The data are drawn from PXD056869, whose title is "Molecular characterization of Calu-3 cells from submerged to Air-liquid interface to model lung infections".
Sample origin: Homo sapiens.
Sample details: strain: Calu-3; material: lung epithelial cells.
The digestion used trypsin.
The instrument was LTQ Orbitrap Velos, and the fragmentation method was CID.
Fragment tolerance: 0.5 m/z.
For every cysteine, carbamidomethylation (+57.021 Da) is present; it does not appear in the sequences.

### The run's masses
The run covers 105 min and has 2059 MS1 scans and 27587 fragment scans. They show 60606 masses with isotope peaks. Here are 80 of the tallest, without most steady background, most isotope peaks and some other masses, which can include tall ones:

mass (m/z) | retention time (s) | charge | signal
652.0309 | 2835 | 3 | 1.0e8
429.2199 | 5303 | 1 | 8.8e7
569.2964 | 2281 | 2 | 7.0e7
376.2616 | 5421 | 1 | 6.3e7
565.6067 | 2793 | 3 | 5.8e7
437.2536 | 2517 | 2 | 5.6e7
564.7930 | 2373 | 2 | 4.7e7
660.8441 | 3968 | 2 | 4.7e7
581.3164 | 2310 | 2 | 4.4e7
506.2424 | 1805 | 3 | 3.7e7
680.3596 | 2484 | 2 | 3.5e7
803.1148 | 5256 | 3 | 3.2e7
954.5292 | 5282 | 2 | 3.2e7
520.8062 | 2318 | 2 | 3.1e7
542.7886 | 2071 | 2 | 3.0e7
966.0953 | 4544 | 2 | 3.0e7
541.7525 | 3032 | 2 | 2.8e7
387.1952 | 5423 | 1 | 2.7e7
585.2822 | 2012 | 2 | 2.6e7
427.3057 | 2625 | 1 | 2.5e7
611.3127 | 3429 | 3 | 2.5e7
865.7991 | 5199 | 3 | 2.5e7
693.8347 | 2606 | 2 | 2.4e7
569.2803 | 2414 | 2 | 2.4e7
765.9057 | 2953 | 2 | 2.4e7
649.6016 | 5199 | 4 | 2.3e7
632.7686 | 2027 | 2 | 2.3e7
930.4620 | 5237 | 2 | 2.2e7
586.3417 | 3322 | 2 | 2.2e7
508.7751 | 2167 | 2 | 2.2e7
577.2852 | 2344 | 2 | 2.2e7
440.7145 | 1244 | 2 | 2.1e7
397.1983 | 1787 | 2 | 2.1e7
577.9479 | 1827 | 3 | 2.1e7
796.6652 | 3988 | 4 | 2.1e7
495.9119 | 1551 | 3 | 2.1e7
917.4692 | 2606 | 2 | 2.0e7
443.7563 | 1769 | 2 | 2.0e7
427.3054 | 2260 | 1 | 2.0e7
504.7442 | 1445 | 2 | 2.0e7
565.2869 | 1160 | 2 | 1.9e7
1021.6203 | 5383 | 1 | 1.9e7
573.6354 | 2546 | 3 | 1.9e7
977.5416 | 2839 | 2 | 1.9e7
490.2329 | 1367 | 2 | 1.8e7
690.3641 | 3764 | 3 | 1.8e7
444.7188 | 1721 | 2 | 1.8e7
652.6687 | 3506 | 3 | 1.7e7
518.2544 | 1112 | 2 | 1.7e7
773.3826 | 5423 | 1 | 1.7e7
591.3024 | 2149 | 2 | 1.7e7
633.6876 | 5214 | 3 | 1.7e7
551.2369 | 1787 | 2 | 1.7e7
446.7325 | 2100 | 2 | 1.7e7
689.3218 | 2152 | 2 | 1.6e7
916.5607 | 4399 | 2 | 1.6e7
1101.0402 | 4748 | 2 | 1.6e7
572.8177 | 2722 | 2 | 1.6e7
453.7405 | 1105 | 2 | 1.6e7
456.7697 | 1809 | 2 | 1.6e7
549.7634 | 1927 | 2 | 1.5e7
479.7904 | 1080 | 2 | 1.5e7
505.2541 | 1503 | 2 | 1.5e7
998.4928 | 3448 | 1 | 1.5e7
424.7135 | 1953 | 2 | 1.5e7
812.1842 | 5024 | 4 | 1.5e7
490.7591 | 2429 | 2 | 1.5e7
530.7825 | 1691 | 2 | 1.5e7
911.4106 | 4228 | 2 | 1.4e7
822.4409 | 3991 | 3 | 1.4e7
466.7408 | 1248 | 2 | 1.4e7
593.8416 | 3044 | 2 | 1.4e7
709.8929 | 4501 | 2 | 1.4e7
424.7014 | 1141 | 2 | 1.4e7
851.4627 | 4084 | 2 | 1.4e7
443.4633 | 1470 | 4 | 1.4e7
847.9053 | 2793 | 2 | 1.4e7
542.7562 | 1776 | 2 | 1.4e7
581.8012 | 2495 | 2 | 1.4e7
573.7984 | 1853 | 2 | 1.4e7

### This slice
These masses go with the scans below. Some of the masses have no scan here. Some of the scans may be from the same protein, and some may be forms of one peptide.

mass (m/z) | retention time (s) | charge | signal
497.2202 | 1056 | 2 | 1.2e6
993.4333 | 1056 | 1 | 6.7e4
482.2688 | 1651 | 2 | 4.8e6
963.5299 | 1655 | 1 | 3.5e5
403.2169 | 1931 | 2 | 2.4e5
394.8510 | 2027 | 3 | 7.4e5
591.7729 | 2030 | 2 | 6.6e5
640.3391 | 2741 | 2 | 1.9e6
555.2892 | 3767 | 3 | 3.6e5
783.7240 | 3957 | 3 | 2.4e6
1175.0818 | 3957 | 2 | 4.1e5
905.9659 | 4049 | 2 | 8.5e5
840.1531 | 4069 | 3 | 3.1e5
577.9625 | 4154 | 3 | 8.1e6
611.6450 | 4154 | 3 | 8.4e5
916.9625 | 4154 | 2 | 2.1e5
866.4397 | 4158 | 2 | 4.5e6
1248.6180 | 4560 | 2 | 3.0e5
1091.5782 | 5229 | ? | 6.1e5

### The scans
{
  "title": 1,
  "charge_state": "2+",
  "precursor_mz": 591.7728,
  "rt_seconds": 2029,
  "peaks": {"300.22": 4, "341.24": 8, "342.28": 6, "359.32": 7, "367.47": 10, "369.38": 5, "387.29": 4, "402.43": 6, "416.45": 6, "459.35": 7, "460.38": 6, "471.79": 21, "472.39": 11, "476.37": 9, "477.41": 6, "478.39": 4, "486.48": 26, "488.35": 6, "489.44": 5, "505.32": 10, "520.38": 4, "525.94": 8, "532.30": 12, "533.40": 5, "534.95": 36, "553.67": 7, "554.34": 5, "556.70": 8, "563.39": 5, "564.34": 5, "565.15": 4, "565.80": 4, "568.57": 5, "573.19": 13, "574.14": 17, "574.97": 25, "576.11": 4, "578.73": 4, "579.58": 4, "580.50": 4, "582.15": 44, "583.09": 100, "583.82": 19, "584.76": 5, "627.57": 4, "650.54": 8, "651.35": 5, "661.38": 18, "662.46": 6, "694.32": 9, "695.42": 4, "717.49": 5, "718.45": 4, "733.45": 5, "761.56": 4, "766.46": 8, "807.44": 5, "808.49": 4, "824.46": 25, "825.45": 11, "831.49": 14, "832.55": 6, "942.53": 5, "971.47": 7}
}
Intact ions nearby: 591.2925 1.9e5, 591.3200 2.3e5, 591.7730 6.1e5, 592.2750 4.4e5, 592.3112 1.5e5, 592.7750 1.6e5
Peak labels:
- 583.09: parent-18^2
- 534.95: y8^2
- 486.48: y7^2
- 824.46: y6
- 661.38: y5
- 532.30: y4
- 825.45: y6 M+1
- 505.32: b4-17
- 525.94: y8-18^2
- 341.24: b3-18
- 359.32: b3
- 971.47: y7
- 662.46: y5 M+1
- 807.44: y6-17
- 369.38: y3
- 533.40: y4 M+1
Peptide: NPFYEYGHR, probability 99%

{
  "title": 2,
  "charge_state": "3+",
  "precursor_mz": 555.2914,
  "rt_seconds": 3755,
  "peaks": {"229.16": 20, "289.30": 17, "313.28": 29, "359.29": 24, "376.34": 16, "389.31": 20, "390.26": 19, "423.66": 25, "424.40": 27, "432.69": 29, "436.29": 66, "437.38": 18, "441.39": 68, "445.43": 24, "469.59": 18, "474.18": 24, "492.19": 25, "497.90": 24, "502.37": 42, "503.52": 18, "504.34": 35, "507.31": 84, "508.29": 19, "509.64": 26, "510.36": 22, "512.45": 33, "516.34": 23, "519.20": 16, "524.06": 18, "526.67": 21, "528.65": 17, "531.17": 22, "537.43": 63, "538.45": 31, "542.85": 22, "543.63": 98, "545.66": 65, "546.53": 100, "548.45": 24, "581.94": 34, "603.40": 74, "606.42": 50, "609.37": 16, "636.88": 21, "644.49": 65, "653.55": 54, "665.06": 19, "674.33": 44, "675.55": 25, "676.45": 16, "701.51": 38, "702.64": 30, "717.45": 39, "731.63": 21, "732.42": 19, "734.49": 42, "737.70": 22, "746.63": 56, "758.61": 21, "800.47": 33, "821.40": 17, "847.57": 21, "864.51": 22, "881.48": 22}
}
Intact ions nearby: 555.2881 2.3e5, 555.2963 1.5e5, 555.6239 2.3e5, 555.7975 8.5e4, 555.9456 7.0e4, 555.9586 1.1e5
Peak labels:
- 603.40: y6
- 436.29: y12^3
- 746.63: y13^2
- 653.55: y12^2
- 502.37: y5
- 717.45: y7
- 701.51: b6
- 581.94: b10^2
- 800.47: b7
- 432.69: y8^2
- 474.18: b4
- 359.29: b3 or y7^2
- 864.51: y8
- 389.31: y4
- 503.52: y5 M+1
Peptide: DGWDKVVFNTLQGGK, probability 99%

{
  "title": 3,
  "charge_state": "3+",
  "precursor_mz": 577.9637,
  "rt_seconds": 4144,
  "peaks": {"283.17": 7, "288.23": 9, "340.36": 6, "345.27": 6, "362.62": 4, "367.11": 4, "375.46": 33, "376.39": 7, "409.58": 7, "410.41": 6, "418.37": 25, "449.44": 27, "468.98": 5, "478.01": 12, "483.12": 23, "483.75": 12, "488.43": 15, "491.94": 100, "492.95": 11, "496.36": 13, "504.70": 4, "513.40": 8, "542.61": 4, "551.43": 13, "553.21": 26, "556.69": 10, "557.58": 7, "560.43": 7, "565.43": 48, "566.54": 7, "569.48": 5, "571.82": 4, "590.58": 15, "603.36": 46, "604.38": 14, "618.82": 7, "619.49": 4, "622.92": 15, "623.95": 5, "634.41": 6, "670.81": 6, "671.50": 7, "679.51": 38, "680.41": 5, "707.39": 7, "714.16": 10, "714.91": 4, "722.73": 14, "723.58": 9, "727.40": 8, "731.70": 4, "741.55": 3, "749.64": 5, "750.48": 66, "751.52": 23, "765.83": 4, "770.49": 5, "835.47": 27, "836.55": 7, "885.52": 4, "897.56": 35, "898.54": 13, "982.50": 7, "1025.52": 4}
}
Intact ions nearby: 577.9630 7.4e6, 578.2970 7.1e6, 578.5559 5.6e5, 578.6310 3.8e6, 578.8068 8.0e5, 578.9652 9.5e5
Peak labels:
- 491.94: b9^2
- 750.48: y6
- 565.43: b10^2
- 603.36: y5
- 679.51: b12^2
- 897.56: y7
- 375.46: y3
- 449.44: y7^2
- 835.47: b8
- 553.21: b5
- 418.37: b8^2
- 751.52: y6 M+1
- 488.43: y4
- 622.92: b11^2
- 590.58: y10^2
- 722.73: b13^2
- 604.38: y5 M+1
- 496.36: b4
- 898.54: y7 M+1
- 288.23: y2
- 513.40: y8^2
- 982.50: b9
- 836.55: b8 M+1
- 707.39: b7
- 618.82: y11^2
- 376.39: y3 M+1
- 1025.52: y8
Peptide: HNPFGPGQFFDLSIR, probability 99%

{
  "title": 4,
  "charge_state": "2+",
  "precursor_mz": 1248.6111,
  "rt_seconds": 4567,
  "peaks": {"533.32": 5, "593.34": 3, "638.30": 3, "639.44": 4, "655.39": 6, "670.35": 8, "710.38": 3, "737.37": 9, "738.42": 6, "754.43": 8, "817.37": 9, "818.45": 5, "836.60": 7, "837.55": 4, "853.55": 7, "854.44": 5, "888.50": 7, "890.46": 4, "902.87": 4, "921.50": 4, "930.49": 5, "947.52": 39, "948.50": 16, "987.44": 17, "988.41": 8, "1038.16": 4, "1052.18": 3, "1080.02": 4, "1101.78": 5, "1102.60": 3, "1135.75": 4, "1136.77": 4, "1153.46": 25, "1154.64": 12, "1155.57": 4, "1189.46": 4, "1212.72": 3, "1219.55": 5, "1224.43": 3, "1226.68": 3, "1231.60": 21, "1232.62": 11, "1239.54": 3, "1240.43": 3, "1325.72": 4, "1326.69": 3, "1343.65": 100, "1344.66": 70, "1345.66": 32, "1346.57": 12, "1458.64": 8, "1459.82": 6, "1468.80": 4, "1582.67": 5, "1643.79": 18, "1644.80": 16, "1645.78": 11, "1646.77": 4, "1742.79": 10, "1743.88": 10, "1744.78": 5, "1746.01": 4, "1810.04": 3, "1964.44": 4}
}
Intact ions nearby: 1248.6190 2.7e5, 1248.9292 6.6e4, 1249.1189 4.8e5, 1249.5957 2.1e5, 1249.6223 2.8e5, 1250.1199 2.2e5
Peak labels:
- 1343.65: y12
- 1344.66: y12 M+1
- 1153.46: b10
- 1643.79: y15
- 987.44: y8
- 1644.80: y15 M+1
- 1154.64: b10 M+1
- 1742.79: y16
- 1743.88: y16 M+1
- 737.37: b6-17
- 817.37: y6
- 754.43: b6
- 1458.64: y13
- 670.35: y5
- 988.41: y8 M+1
- 853.55: b7
- 888.50: y7
- 655.39: b5
- 1459.82: y13 M+1
- 1101.78: y20^2
- 818.45: y6 M+1
- 533.32: y4
- 854.44: b7 M+1
- 921.50: y17^2
- 1189.46: y10
- 1325.72: y12-18
- 638.30: b5-17
- 1052.18: y19^2
Peptide: FFVNFVVGQDPGSDVAFHFNPR, probability 99%

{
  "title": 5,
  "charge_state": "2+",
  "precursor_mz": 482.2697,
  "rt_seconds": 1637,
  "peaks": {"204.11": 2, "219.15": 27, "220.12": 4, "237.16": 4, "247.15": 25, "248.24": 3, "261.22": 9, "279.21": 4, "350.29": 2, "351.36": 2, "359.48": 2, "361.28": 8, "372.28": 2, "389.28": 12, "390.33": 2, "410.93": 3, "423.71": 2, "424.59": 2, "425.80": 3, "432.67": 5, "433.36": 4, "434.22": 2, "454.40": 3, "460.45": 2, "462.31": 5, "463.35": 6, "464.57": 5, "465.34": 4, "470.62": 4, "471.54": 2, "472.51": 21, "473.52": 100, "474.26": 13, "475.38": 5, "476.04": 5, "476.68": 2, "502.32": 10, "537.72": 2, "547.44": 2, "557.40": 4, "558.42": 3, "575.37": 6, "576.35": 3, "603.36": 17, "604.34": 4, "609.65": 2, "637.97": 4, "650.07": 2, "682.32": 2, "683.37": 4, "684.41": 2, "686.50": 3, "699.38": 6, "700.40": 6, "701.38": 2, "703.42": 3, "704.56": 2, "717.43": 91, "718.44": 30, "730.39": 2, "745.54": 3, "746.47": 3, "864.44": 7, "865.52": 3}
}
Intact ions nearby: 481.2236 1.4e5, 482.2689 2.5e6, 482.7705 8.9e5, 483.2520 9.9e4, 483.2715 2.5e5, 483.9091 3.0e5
Compared with scan 2, this peptide measures about 700.33 Da lighter. Recurring here: scan 2's y4, y5, y6, y7 and y8.
Peak labels:
- 473.52: parent-18^2
- 717.43: y7
- 718.44: y7 M+1
- 219.15: a2
- 247.15: b2
- 603.36: y6
- 389.28: y4
- 502.32: y5
- 261.22: y3
- 361.28: b3
- 864.44: y8
- 575.37: b5
- 700.40: y7-17
- 699.38: y7-18
- 462.31: b4
- 604.34: y6 M+1
- 557.40: b5-18
- 703.42: b6
- 865.52: y8 M+1
- 576.35: b5 M+1
- 390.33: y4 M+1
- 701.38: y7-17 M+1
Peptide: VFNTLQGGK, probability 99%

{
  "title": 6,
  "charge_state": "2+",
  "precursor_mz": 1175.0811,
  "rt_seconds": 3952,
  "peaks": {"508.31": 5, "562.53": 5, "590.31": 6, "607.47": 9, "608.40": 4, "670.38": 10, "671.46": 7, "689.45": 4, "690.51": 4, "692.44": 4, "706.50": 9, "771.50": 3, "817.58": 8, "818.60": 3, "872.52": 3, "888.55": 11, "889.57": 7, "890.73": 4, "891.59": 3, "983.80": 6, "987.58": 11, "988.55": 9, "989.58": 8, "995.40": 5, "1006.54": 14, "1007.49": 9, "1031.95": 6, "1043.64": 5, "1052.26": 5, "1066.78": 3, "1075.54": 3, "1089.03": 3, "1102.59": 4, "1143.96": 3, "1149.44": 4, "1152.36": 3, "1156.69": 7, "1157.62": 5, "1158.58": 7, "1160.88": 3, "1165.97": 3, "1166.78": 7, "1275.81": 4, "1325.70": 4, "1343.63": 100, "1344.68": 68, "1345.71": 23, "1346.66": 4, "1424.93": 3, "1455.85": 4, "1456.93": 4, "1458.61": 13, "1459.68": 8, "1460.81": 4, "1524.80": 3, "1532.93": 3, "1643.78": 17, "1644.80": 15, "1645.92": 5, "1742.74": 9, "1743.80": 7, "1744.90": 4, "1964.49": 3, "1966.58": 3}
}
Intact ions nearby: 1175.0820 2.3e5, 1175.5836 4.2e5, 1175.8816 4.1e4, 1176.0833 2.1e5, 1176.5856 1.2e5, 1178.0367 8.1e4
Against scan 4, the neutral mass is about 147.06 Da lighter. The peaks in common include scan 4's y6, y7, y8, y12, y13, y15, y16 and y19^2. Moved by the same mass: scan 4's b5 to 508.31 (b4 here), b6 to 607.47 (b5 here), b7 to 706.50 (b6 here), b10 to 1006.54 (b9 here).
Peak labels:
- 1343.63: y12
- 1344.68: y12 M+1
- 1643.78: y15
- 1644.80: y15 M+1
- 1006.54: b9
- 1458.61: y13
- 888.55: y7
- 987.58: y8
- 670.38: y5
- 1742.74: y16
- 706.50: b6
- 1007.49: b9 M+1
- 607.47: b5
- 1459.68: y13 M+1
- 817.58: y6
- 1743.80: y16 M+1
- 889.57: y7 M+1
- 590.31: b5-17
- 1052.26: y19^2
- 508.31: b4
- 689.45: b6-17
- 608.40: b5 M+1
- 1102.59: y9
- 1325.70: y12-18
- 818.60: y6 M+1
- 1532.93: b15
- 1075.54: a10
Peptide: FVNFVVGQDPGSDVAFHFNPR, probability 99%

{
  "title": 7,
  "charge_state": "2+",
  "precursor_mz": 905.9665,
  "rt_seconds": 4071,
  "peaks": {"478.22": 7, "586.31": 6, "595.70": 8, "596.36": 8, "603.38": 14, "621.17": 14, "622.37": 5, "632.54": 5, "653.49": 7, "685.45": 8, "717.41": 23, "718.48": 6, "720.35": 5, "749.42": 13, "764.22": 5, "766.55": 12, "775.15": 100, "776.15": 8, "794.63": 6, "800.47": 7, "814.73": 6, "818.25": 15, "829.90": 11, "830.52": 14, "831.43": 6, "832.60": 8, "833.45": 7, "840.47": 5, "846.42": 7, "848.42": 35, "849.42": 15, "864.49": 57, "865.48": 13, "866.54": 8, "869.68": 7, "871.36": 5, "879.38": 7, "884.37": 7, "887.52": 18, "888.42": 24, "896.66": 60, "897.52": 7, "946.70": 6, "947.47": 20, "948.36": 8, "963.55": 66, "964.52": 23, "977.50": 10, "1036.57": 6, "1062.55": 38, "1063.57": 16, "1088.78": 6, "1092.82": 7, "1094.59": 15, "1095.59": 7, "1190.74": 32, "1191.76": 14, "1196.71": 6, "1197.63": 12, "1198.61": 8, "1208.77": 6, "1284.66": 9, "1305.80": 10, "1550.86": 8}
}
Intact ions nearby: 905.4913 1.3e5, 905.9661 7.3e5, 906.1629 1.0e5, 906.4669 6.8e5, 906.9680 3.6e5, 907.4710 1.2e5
Relative to scan 2, the neutral mass is about 147.07 Da heavier. Recurring here: that scan's y6, y7, y8 and y12^2. Moved by the same mass: that scan's b4 to 621.17 (b5 here), b6 to 848.42 (b7 here), b7 to 947.47 (b8 here).
Peak labels:
- 775.15: y14^2
- 963.55: y9
- 896.66: parent-18^2
- 864.49: y8
- 1062.55: y10
- 848.42: b7
- 1190.74: y11
- 717.41: y7
- 964.52: y9 M+1
- 947.47: b8
- 1063.57: y10 M+1
- 1094.59: b9
- 849.42: b7 M+1
- 621.17: b5
- 1191.76: y11 M+1
- 603.38: y6
- 830.52: b7-18
- 865.48: y8 M+1
- 749.42: b6
- 1305.80: y12
- 948.36: b8 M+1
- 832.60: y15^2
- 1550.86: b13
- 1095.59: b9 M+1
- 653.49: y12^2
- 478.22: a4
- 846.42: y8-18
- 586.31: y6-17
- 718.48: y7 M+1
- 622.37: b5 M+1
Peptide: FDGWDKVVFNTLQGGK, probability 99%

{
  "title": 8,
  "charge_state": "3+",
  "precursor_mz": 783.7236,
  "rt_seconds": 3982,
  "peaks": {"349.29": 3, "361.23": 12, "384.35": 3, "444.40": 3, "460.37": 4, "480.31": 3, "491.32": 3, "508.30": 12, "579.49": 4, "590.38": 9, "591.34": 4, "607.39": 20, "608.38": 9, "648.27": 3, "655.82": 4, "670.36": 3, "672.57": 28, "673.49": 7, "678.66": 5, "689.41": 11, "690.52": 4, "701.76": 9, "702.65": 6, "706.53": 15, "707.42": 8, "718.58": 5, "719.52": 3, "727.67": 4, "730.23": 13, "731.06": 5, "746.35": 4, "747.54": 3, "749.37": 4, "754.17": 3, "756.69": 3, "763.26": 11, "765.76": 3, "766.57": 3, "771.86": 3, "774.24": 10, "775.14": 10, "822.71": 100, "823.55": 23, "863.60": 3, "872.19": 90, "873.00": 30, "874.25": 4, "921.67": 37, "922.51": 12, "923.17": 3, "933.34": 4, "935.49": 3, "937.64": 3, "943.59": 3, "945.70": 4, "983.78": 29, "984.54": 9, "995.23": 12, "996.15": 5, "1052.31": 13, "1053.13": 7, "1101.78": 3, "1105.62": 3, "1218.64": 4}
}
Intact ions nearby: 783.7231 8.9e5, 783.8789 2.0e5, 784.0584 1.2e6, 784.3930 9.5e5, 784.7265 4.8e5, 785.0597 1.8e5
Same neutral mass as scan 6, at another charge. The peaks in common include scan 6's b4, b5, b6, y5 and y19^2.
Peak labels:
- 822.71: y15^2
- 872.19: y16^2
- 921.67: y17^2
- 672.57: y12^2
- 607.39: b5
- 706.53: b6
- 1052.31: y19^2
- 730.23: y13^2
- 995.23: y18^2
- 508.30: b4
- 361.23: b3
- 689.41: b6-17
- 590.38: b5-17
- 701.76: y19^3
- 608.38: b5 M+1
- 707.42: b6 M+1
- 690.52: b6-17 M+1
- 591.34: b5-17 M+1
- 491.32: b4-17
- 1101.78: y20^2
- 480.31: a4
- 670.36: y5
Peptide: FVNFVVGQDPGSDVAFHFNPR, probability 99%

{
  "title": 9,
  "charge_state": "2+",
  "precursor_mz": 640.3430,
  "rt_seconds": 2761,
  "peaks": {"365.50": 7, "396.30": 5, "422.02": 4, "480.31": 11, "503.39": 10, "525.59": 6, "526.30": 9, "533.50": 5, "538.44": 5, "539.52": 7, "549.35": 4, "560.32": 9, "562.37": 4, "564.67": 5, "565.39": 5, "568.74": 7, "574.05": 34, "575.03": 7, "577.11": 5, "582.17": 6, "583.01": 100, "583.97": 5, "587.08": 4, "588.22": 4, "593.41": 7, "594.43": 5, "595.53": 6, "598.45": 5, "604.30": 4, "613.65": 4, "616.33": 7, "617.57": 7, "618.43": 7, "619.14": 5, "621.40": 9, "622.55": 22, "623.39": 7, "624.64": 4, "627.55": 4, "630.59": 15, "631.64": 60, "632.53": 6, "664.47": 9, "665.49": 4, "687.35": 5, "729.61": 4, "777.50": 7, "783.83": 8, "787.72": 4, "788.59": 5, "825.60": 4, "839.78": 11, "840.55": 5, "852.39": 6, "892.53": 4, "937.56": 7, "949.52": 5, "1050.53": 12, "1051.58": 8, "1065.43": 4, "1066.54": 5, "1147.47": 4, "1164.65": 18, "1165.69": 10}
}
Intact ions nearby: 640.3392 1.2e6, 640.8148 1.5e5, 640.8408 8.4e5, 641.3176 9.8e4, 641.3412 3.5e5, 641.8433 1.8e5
Peak labels:
- 583.01: b12^2
- 631.64: parent-18^2
- 574.05: b12-18^2
- 1164.65: b12
- 1050.53: b11
- 480.31: y4
- 503.39: b6
- 1165.69: b12 M+1
- 664.47: y6
- 1051.58: b11 M+1
- 616.33: b7
- 777.50: y7
- 593.41: y5
- 937.56: b10
- 949.52: y9
- 687.35: b8
- 562.37: y11^2
- 665.49: y6 M+1
- 892.53: y8
Peptide: VGSSGDIALHINP, probability 99%

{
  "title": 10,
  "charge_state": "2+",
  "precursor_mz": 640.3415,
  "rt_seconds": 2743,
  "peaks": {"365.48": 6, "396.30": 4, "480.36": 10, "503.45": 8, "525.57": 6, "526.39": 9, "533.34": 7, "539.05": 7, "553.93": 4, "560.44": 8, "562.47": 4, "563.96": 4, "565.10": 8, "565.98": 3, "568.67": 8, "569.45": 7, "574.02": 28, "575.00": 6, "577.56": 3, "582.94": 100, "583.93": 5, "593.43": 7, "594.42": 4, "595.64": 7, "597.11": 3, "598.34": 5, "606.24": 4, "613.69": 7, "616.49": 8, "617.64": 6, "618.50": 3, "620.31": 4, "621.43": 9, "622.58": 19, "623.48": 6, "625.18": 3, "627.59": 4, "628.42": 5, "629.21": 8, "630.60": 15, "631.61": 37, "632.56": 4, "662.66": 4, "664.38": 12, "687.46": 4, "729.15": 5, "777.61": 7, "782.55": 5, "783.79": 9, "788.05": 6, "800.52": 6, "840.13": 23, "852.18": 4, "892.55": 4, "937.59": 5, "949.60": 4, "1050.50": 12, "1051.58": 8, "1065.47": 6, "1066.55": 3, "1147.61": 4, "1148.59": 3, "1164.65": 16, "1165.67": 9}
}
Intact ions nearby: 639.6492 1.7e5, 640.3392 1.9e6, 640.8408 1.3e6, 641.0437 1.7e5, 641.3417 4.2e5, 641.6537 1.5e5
The same precursor as scan 9 and at about the same time. The peaks in common include that scan's b12, b12^2, y4, y5, y6, y7, y8 and y9.
Peak labels:
- 582.94: b12^2
- 631.61: parent-18^2
- 1164.65: b12
- 664.38: y6
- 1050.50: b11
- 480.36: y4
- 1165.67: b12 M+1
- 616.49: b7
- 503.45: b6
- 1051.58: b11 M+1
- 593.43: y5
- 777.61: y7
- 800.52: b9
- 782.55: b9-18
- 937.59: b10
- 598.34: b7-18
- 687.46: b8
- 1147.61: b12-17
- 892.55: y8
- 949.60: y9
- 1148.59: b12-17 M+1
Peptide: VGSSGDIALHINP, probability 99%

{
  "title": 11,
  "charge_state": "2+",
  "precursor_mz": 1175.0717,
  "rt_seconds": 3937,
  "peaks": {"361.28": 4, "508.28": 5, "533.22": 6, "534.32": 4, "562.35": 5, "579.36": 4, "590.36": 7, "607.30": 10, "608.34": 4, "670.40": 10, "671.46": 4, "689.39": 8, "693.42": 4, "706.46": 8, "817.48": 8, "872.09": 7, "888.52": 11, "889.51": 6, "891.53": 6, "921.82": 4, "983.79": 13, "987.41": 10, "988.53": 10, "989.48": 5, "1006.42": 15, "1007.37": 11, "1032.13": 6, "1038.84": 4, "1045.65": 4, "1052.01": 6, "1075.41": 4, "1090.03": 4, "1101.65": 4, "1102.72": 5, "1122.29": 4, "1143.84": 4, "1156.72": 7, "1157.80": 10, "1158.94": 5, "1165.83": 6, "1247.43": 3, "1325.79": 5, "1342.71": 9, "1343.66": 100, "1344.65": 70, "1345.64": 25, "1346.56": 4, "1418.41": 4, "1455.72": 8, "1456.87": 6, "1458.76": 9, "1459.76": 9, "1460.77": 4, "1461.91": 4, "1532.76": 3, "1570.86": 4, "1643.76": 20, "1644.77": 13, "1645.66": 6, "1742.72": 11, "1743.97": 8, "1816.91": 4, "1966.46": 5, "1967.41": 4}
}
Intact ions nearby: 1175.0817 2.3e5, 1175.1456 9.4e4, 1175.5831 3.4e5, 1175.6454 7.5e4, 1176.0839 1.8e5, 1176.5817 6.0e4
The same precursor as scan 6 and at about the same time. Shared peaks include scan 6's y7, y8, y9, y12, y13, y15, y16 and y19^2.
Peak labels:
- 1343.66: y12
- 1344.65: y12 M+1
- 1643.76: y15
- 1006.42: b9
- 1644.77: y15 M+1
- 1742.72: y16
- 888.52: y7
- 1007.37: b9 M+1
- 607.30: b5
- 988.53: b9-18
- 987.41: y8
- 670.40: y5
- 1459.76: y13 M+1
- 1458.76: y13
- 689.39: b6-17
- 817.48: y6
- 706.46: b6
- 872.09: y16^2
- 590.36: b5-17
- 891.53: b8
- 1052.01: y19^2
- 889.51: y7 M+1
- 533.22: y4
- 1102.72: y9
- 1325.79: y12-18
- 508.28: b4
- 1101.65: y20^2
- 579.36: a5
- 671.46: y5 M+1
- 1816.91: b17
- 361.28: b3
- 608.34: b5 M+1
- 1532.76: b15
- 1247.43: b12
Peptide: FVNFVVGQDPGSDVAFHFNPR, probability 90%

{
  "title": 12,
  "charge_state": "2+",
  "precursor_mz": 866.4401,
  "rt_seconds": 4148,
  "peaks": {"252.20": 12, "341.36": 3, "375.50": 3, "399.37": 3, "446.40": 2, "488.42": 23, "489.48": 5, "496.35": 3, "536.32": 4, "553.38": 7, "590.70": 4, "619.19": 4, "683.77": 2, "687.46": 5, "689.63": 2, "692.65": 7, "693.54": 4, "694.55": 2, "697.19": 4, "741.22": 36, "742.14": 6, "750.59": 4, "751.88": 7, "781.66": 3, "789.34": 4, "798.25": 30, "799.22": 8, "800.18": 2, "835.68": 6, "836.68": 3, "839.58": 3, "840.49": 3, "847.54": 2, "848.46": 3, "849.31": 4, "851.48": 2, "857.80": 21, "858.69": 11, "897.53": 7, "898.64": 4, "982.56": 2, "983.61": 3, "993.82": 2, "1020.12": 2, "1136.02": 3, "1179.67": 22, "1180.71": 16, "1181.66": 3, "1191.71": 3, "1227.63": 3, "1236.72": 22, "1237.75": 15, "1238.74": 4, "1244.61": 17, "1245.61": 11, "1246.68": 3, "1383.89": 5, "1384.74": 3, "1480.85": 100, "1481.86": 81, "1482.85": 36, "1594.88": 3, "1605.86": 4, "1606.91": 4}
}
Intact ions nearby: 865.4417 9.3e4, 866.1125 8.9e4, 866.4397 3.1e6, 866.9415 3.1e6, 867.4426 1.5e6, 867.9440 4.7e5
Same neutral mass as scan 3, in a different charge state and at about the same time. Shared peaks include that scan's b4, b5, b9, y4, y6 and y7.
Peak labels:
- 1480.85: y13
- 1481.86: y13 M+1
- 741.22: y13^2
- 798.25: y14^2
- 488.42: y4
- 1179.67: y10
- 1236.72: y11
- 857.80: parent-18^2
- 1244.61: b11
- 1180.71: y10 M+1
- 1237.75: y11 M+1
- 252.20: b2
- 1245.61: b11 M+1
- 692.65: y12^2
- 553.38: b5
- 897.53: y7
- 489.48: y4 M+1
- 1383.89: y12
- 898.64: y7 M+1
- 536.32: b5-17
- 750.59: y6
- 1227.63: b11-17
- 496.35: b4
- 1384.74: y12 M+1
- 1594.88: y14
- 982.56: b9
Peptide: HNPFGPGQFFDLSIR, probability 99%

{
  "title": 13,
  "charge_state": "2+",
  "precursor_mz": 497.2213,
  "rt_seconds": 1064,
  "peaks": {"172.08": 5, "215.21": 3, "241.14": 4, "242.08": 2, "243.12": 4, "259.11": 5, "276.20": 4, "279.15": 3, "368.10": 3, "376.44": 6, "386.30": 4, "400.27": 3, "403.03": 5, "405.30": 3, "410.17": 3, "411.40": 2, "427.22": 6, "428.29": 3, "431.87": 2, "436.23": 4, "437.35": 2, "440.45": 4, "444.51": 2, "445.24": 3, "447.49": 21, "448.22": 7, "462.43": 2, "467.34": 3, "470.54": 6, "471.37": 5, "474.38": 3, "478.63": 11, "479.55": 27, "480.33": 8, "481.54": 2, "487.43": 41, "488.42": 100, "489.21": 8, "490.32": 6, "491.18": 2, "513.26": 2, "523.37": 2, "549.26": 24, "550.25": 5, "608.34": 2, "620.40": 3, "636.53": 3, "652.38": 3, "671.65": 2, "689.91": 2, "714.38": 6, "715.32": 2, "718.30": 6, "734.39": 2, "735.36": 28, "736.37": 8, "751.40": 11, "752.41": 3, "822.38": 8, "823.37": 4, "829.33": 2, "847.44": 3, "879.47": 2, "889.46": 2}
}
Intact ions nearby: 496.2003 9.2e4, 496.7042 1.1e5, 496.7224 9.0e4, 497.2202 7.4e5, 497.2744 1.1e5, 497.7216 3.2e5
Peak labels:
- 488.42: parent-18^2
- 735.36: y6
- 549.26: y5
- 736.37: y6 M+1
- 822.38: y7
- 427.22: b4-18
- 550.25: y5 M+1
- 172.08: b2
- 823.37: y7 M+1
- 276.20: y2
- 241.14: b3-18
- 847.44: b8
- 405.30: y3
- 445.24: b4
- 879.47: y8
- 829.33: b8-18
Peptide: NGSWGSEEK, probability 99%

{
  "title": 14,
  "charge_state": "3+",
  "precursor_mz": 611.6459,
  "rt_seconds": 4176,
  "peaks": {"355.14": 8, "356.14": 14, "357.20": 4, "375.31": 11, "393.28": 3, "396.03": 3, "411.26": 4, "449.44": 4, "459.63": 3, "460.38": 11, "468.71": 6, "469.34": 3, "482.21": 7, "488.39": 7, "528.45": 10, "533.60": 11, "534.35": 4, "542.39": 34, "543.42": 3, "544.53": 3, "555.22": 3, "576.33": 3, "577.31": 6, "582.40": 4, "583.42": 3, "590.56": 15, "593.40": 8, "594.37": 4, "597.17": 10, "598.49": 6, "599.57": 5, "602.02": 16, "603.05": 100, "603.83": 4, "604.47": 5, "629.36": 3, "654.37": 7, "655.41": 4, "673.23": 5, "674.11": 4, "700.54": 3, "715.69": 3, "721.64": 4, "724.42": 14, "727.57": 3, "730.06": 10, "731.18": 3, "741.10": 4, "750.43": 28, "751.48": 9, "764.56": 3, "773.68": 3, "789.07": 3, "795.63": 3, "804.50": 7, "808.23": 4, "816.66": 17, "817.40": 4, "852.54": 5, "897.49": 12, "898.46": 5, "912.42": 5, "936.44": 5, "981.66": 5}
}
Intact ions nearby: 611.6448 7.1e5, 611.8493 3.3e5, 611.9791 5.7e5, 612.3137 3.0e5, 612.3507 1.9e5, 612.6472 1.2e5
Relative to scan 3, this peptide measures about 101.05 Da heavier. The two peak together, so the shorter may have broken off the longer in the ion source. The peaks in common include scan 3's y3, y4, y6, y7 and y10^2. Moved by the same mass, divided by the ion's charge: scan 3's b4 to 597.17 (b5 here), b5 to 654.37 (b6 here), b8 to 936.44 (b9 here), b8^2 to 468.71 (b9^2 here), b12^2 to 730.06 (b13^2 here).
Peak labels:
- 750.43: y6
- 590.56: y10^2
- 897.49: y7
- 375.31: y3
- 730.06: b13^2
- 597.17: b5
- 488.39: y4
- 654.37: b6
- 468.71: b9^2
- 898.46: y7 M+1
- 936.44: b9
- 655.41: b6 M+1
Peptide: THNPFGPGQFFDLSIR, probability 99%

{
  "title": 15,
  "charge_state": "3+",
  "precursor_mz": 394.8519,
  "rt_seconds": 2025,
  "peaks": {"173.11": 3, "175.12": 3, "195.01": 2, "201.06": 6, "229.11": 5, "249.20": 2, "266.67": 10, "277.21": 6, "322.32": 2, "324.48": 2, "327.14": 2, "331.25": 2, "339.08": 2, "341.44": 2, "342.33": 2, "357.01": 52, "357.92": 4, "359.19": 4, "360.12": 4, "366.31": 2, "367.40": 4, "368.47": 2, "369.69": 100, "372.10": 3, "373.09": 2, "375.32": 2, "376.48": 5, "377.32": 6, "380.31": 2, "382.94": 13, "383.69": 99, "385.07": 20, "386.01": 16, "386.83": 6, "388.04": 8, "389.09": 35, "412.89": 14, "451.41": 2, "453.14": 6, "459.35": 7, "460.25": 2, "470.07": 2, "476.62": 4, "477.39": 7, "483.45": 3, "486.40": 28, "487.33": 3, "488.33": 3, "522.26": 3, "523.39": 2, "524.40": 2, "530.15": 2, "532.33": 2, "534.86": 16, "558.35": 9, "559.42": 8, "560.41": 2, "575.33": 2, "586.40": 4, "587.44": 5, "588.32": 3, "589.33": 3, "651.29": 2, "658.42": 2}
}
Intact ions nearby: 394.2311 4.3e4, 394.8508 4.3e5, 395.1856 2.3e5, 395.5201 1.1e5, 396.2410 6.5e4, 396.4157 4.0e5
The same neutral mass as scan 1, in a different charge state and at about the same time. Recurring here: that scan's b3, y7^2 and y8^2.
Peak labels:
- 357.01: y8^3
- 389.09: parent-18^3
- 486.40: y7^2
- 534.86: y8^2
- 412.89: y6^2
- 266.67: y4^2
- 359.19: b3
- 175.12: y1
- 522.26: b4
- 651.29: b5
Peptide: NPFYEYGHR, probability 99%

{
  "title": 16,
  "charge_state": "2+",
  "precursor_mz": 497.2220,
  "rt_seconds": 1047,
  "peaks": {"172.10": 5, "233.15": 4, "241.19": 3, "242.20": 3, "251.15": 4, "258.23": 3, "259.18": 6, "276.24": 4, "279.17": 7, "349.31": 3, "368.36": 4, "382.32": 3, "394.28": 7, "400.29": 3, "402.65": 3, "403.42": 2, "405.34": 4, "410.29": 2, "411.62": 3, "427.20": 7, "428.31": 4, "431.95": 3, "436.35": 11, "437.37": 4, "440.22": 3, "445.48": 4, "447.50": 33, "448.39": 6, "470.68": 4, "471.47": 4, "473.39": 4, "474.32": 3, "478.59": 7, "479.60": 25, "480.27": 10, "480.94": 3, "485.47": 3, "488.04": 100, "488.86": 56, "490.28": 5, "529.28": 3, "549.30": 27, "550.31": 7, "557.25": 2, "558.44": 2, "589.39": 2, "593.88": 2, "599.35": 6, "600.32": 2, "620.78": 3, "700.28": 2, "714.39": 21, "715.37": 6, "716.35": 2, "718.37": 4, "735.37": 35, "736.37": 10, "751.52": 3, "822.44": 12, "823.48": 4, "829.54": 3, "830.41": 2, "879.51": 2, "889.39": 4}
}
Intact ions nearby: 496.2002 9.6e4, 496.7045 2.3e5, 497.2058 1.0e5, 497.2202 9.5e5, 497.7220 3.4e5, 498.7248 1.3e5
The same precursor as scan 13 and at about the same time. The peaks in common include that scan's b2, y2, y3, y5, y6, y7 and y8.
Peak labels:
- 488.04: parent-18^2
- 735.37: y6
- 549.30: y5
- 822.44: y7
- 736.37: y6 M+1
- 427.20: b4-18
- 550.31: y5 M+1
- 172.10: b2
- 823.48: y7 M+1
- 276.24: y2
- 405.34: y3
- 242.20: b3-17
- 241.19: b3-18
- 258.23: y2-18
- 700.28: b7-18
- 879.51: y8
- 589.39: b6
Peptide: NGSWGSEEK, probability 99%

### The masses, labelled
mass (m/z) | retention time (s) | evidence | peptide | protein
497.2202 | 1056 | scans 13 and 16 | NGSWGSEEK | LGALS4
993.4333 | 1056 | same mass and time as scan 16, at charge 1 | NGSWGSEEK | LGALS4
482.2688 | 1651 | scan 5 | VFNTLQGGK | LGALS4
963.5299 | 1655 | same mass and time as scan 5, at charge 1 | VFNTLQGGK | LGALS4
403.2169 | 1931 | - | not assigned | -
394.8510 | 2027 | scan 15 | NPFYEYGHR | LGALS4
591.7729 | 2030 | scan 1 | NPFYEYGHR | LGALS4
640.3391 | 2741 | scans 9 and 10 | VGSSGDIALHINP | LGALS4
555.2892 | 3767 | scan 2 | DGWDKVVFNTLQGGK | LGALS4
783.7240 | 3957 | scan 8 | FVNFVVGQDPGSDVAFHFNPR | LGALS4
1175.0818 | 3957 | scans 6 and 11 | FVNFVVGQDPGSDVAFHFNPR | LGALS4
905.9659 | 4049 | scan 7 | FDGWDKVVFNTLQGGK | LGALS4
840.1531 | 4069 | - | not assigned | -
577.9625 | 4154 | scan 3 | HNPFGPGQFFDLSIR | LGALS4
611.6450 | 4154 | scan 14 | THNPFGPGQFFDLSIR | LGALS4
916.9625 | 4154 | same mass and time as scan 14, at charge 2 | THNPFGPGQFFDLSIR | LGALS4
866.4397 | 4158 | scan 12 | HNPFGPGQFFDLSIR | LGALS4
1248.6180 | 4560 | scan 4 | FFVNFVVGQDPGSDVAFHFNPR | LGALS4
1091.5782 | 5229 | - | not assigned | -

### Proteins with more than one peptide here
- Scans 1, 2, 3, 4, 5, 6, 7, 8, 9, 10, 11, 12, 13, 14, 15 and 16: 10 peptides of Galectin-4 (LGALS4, P56470). These scans cover residues 46-83, 119-127, 227-239, 253-261 and 264-279 of its 323 residues.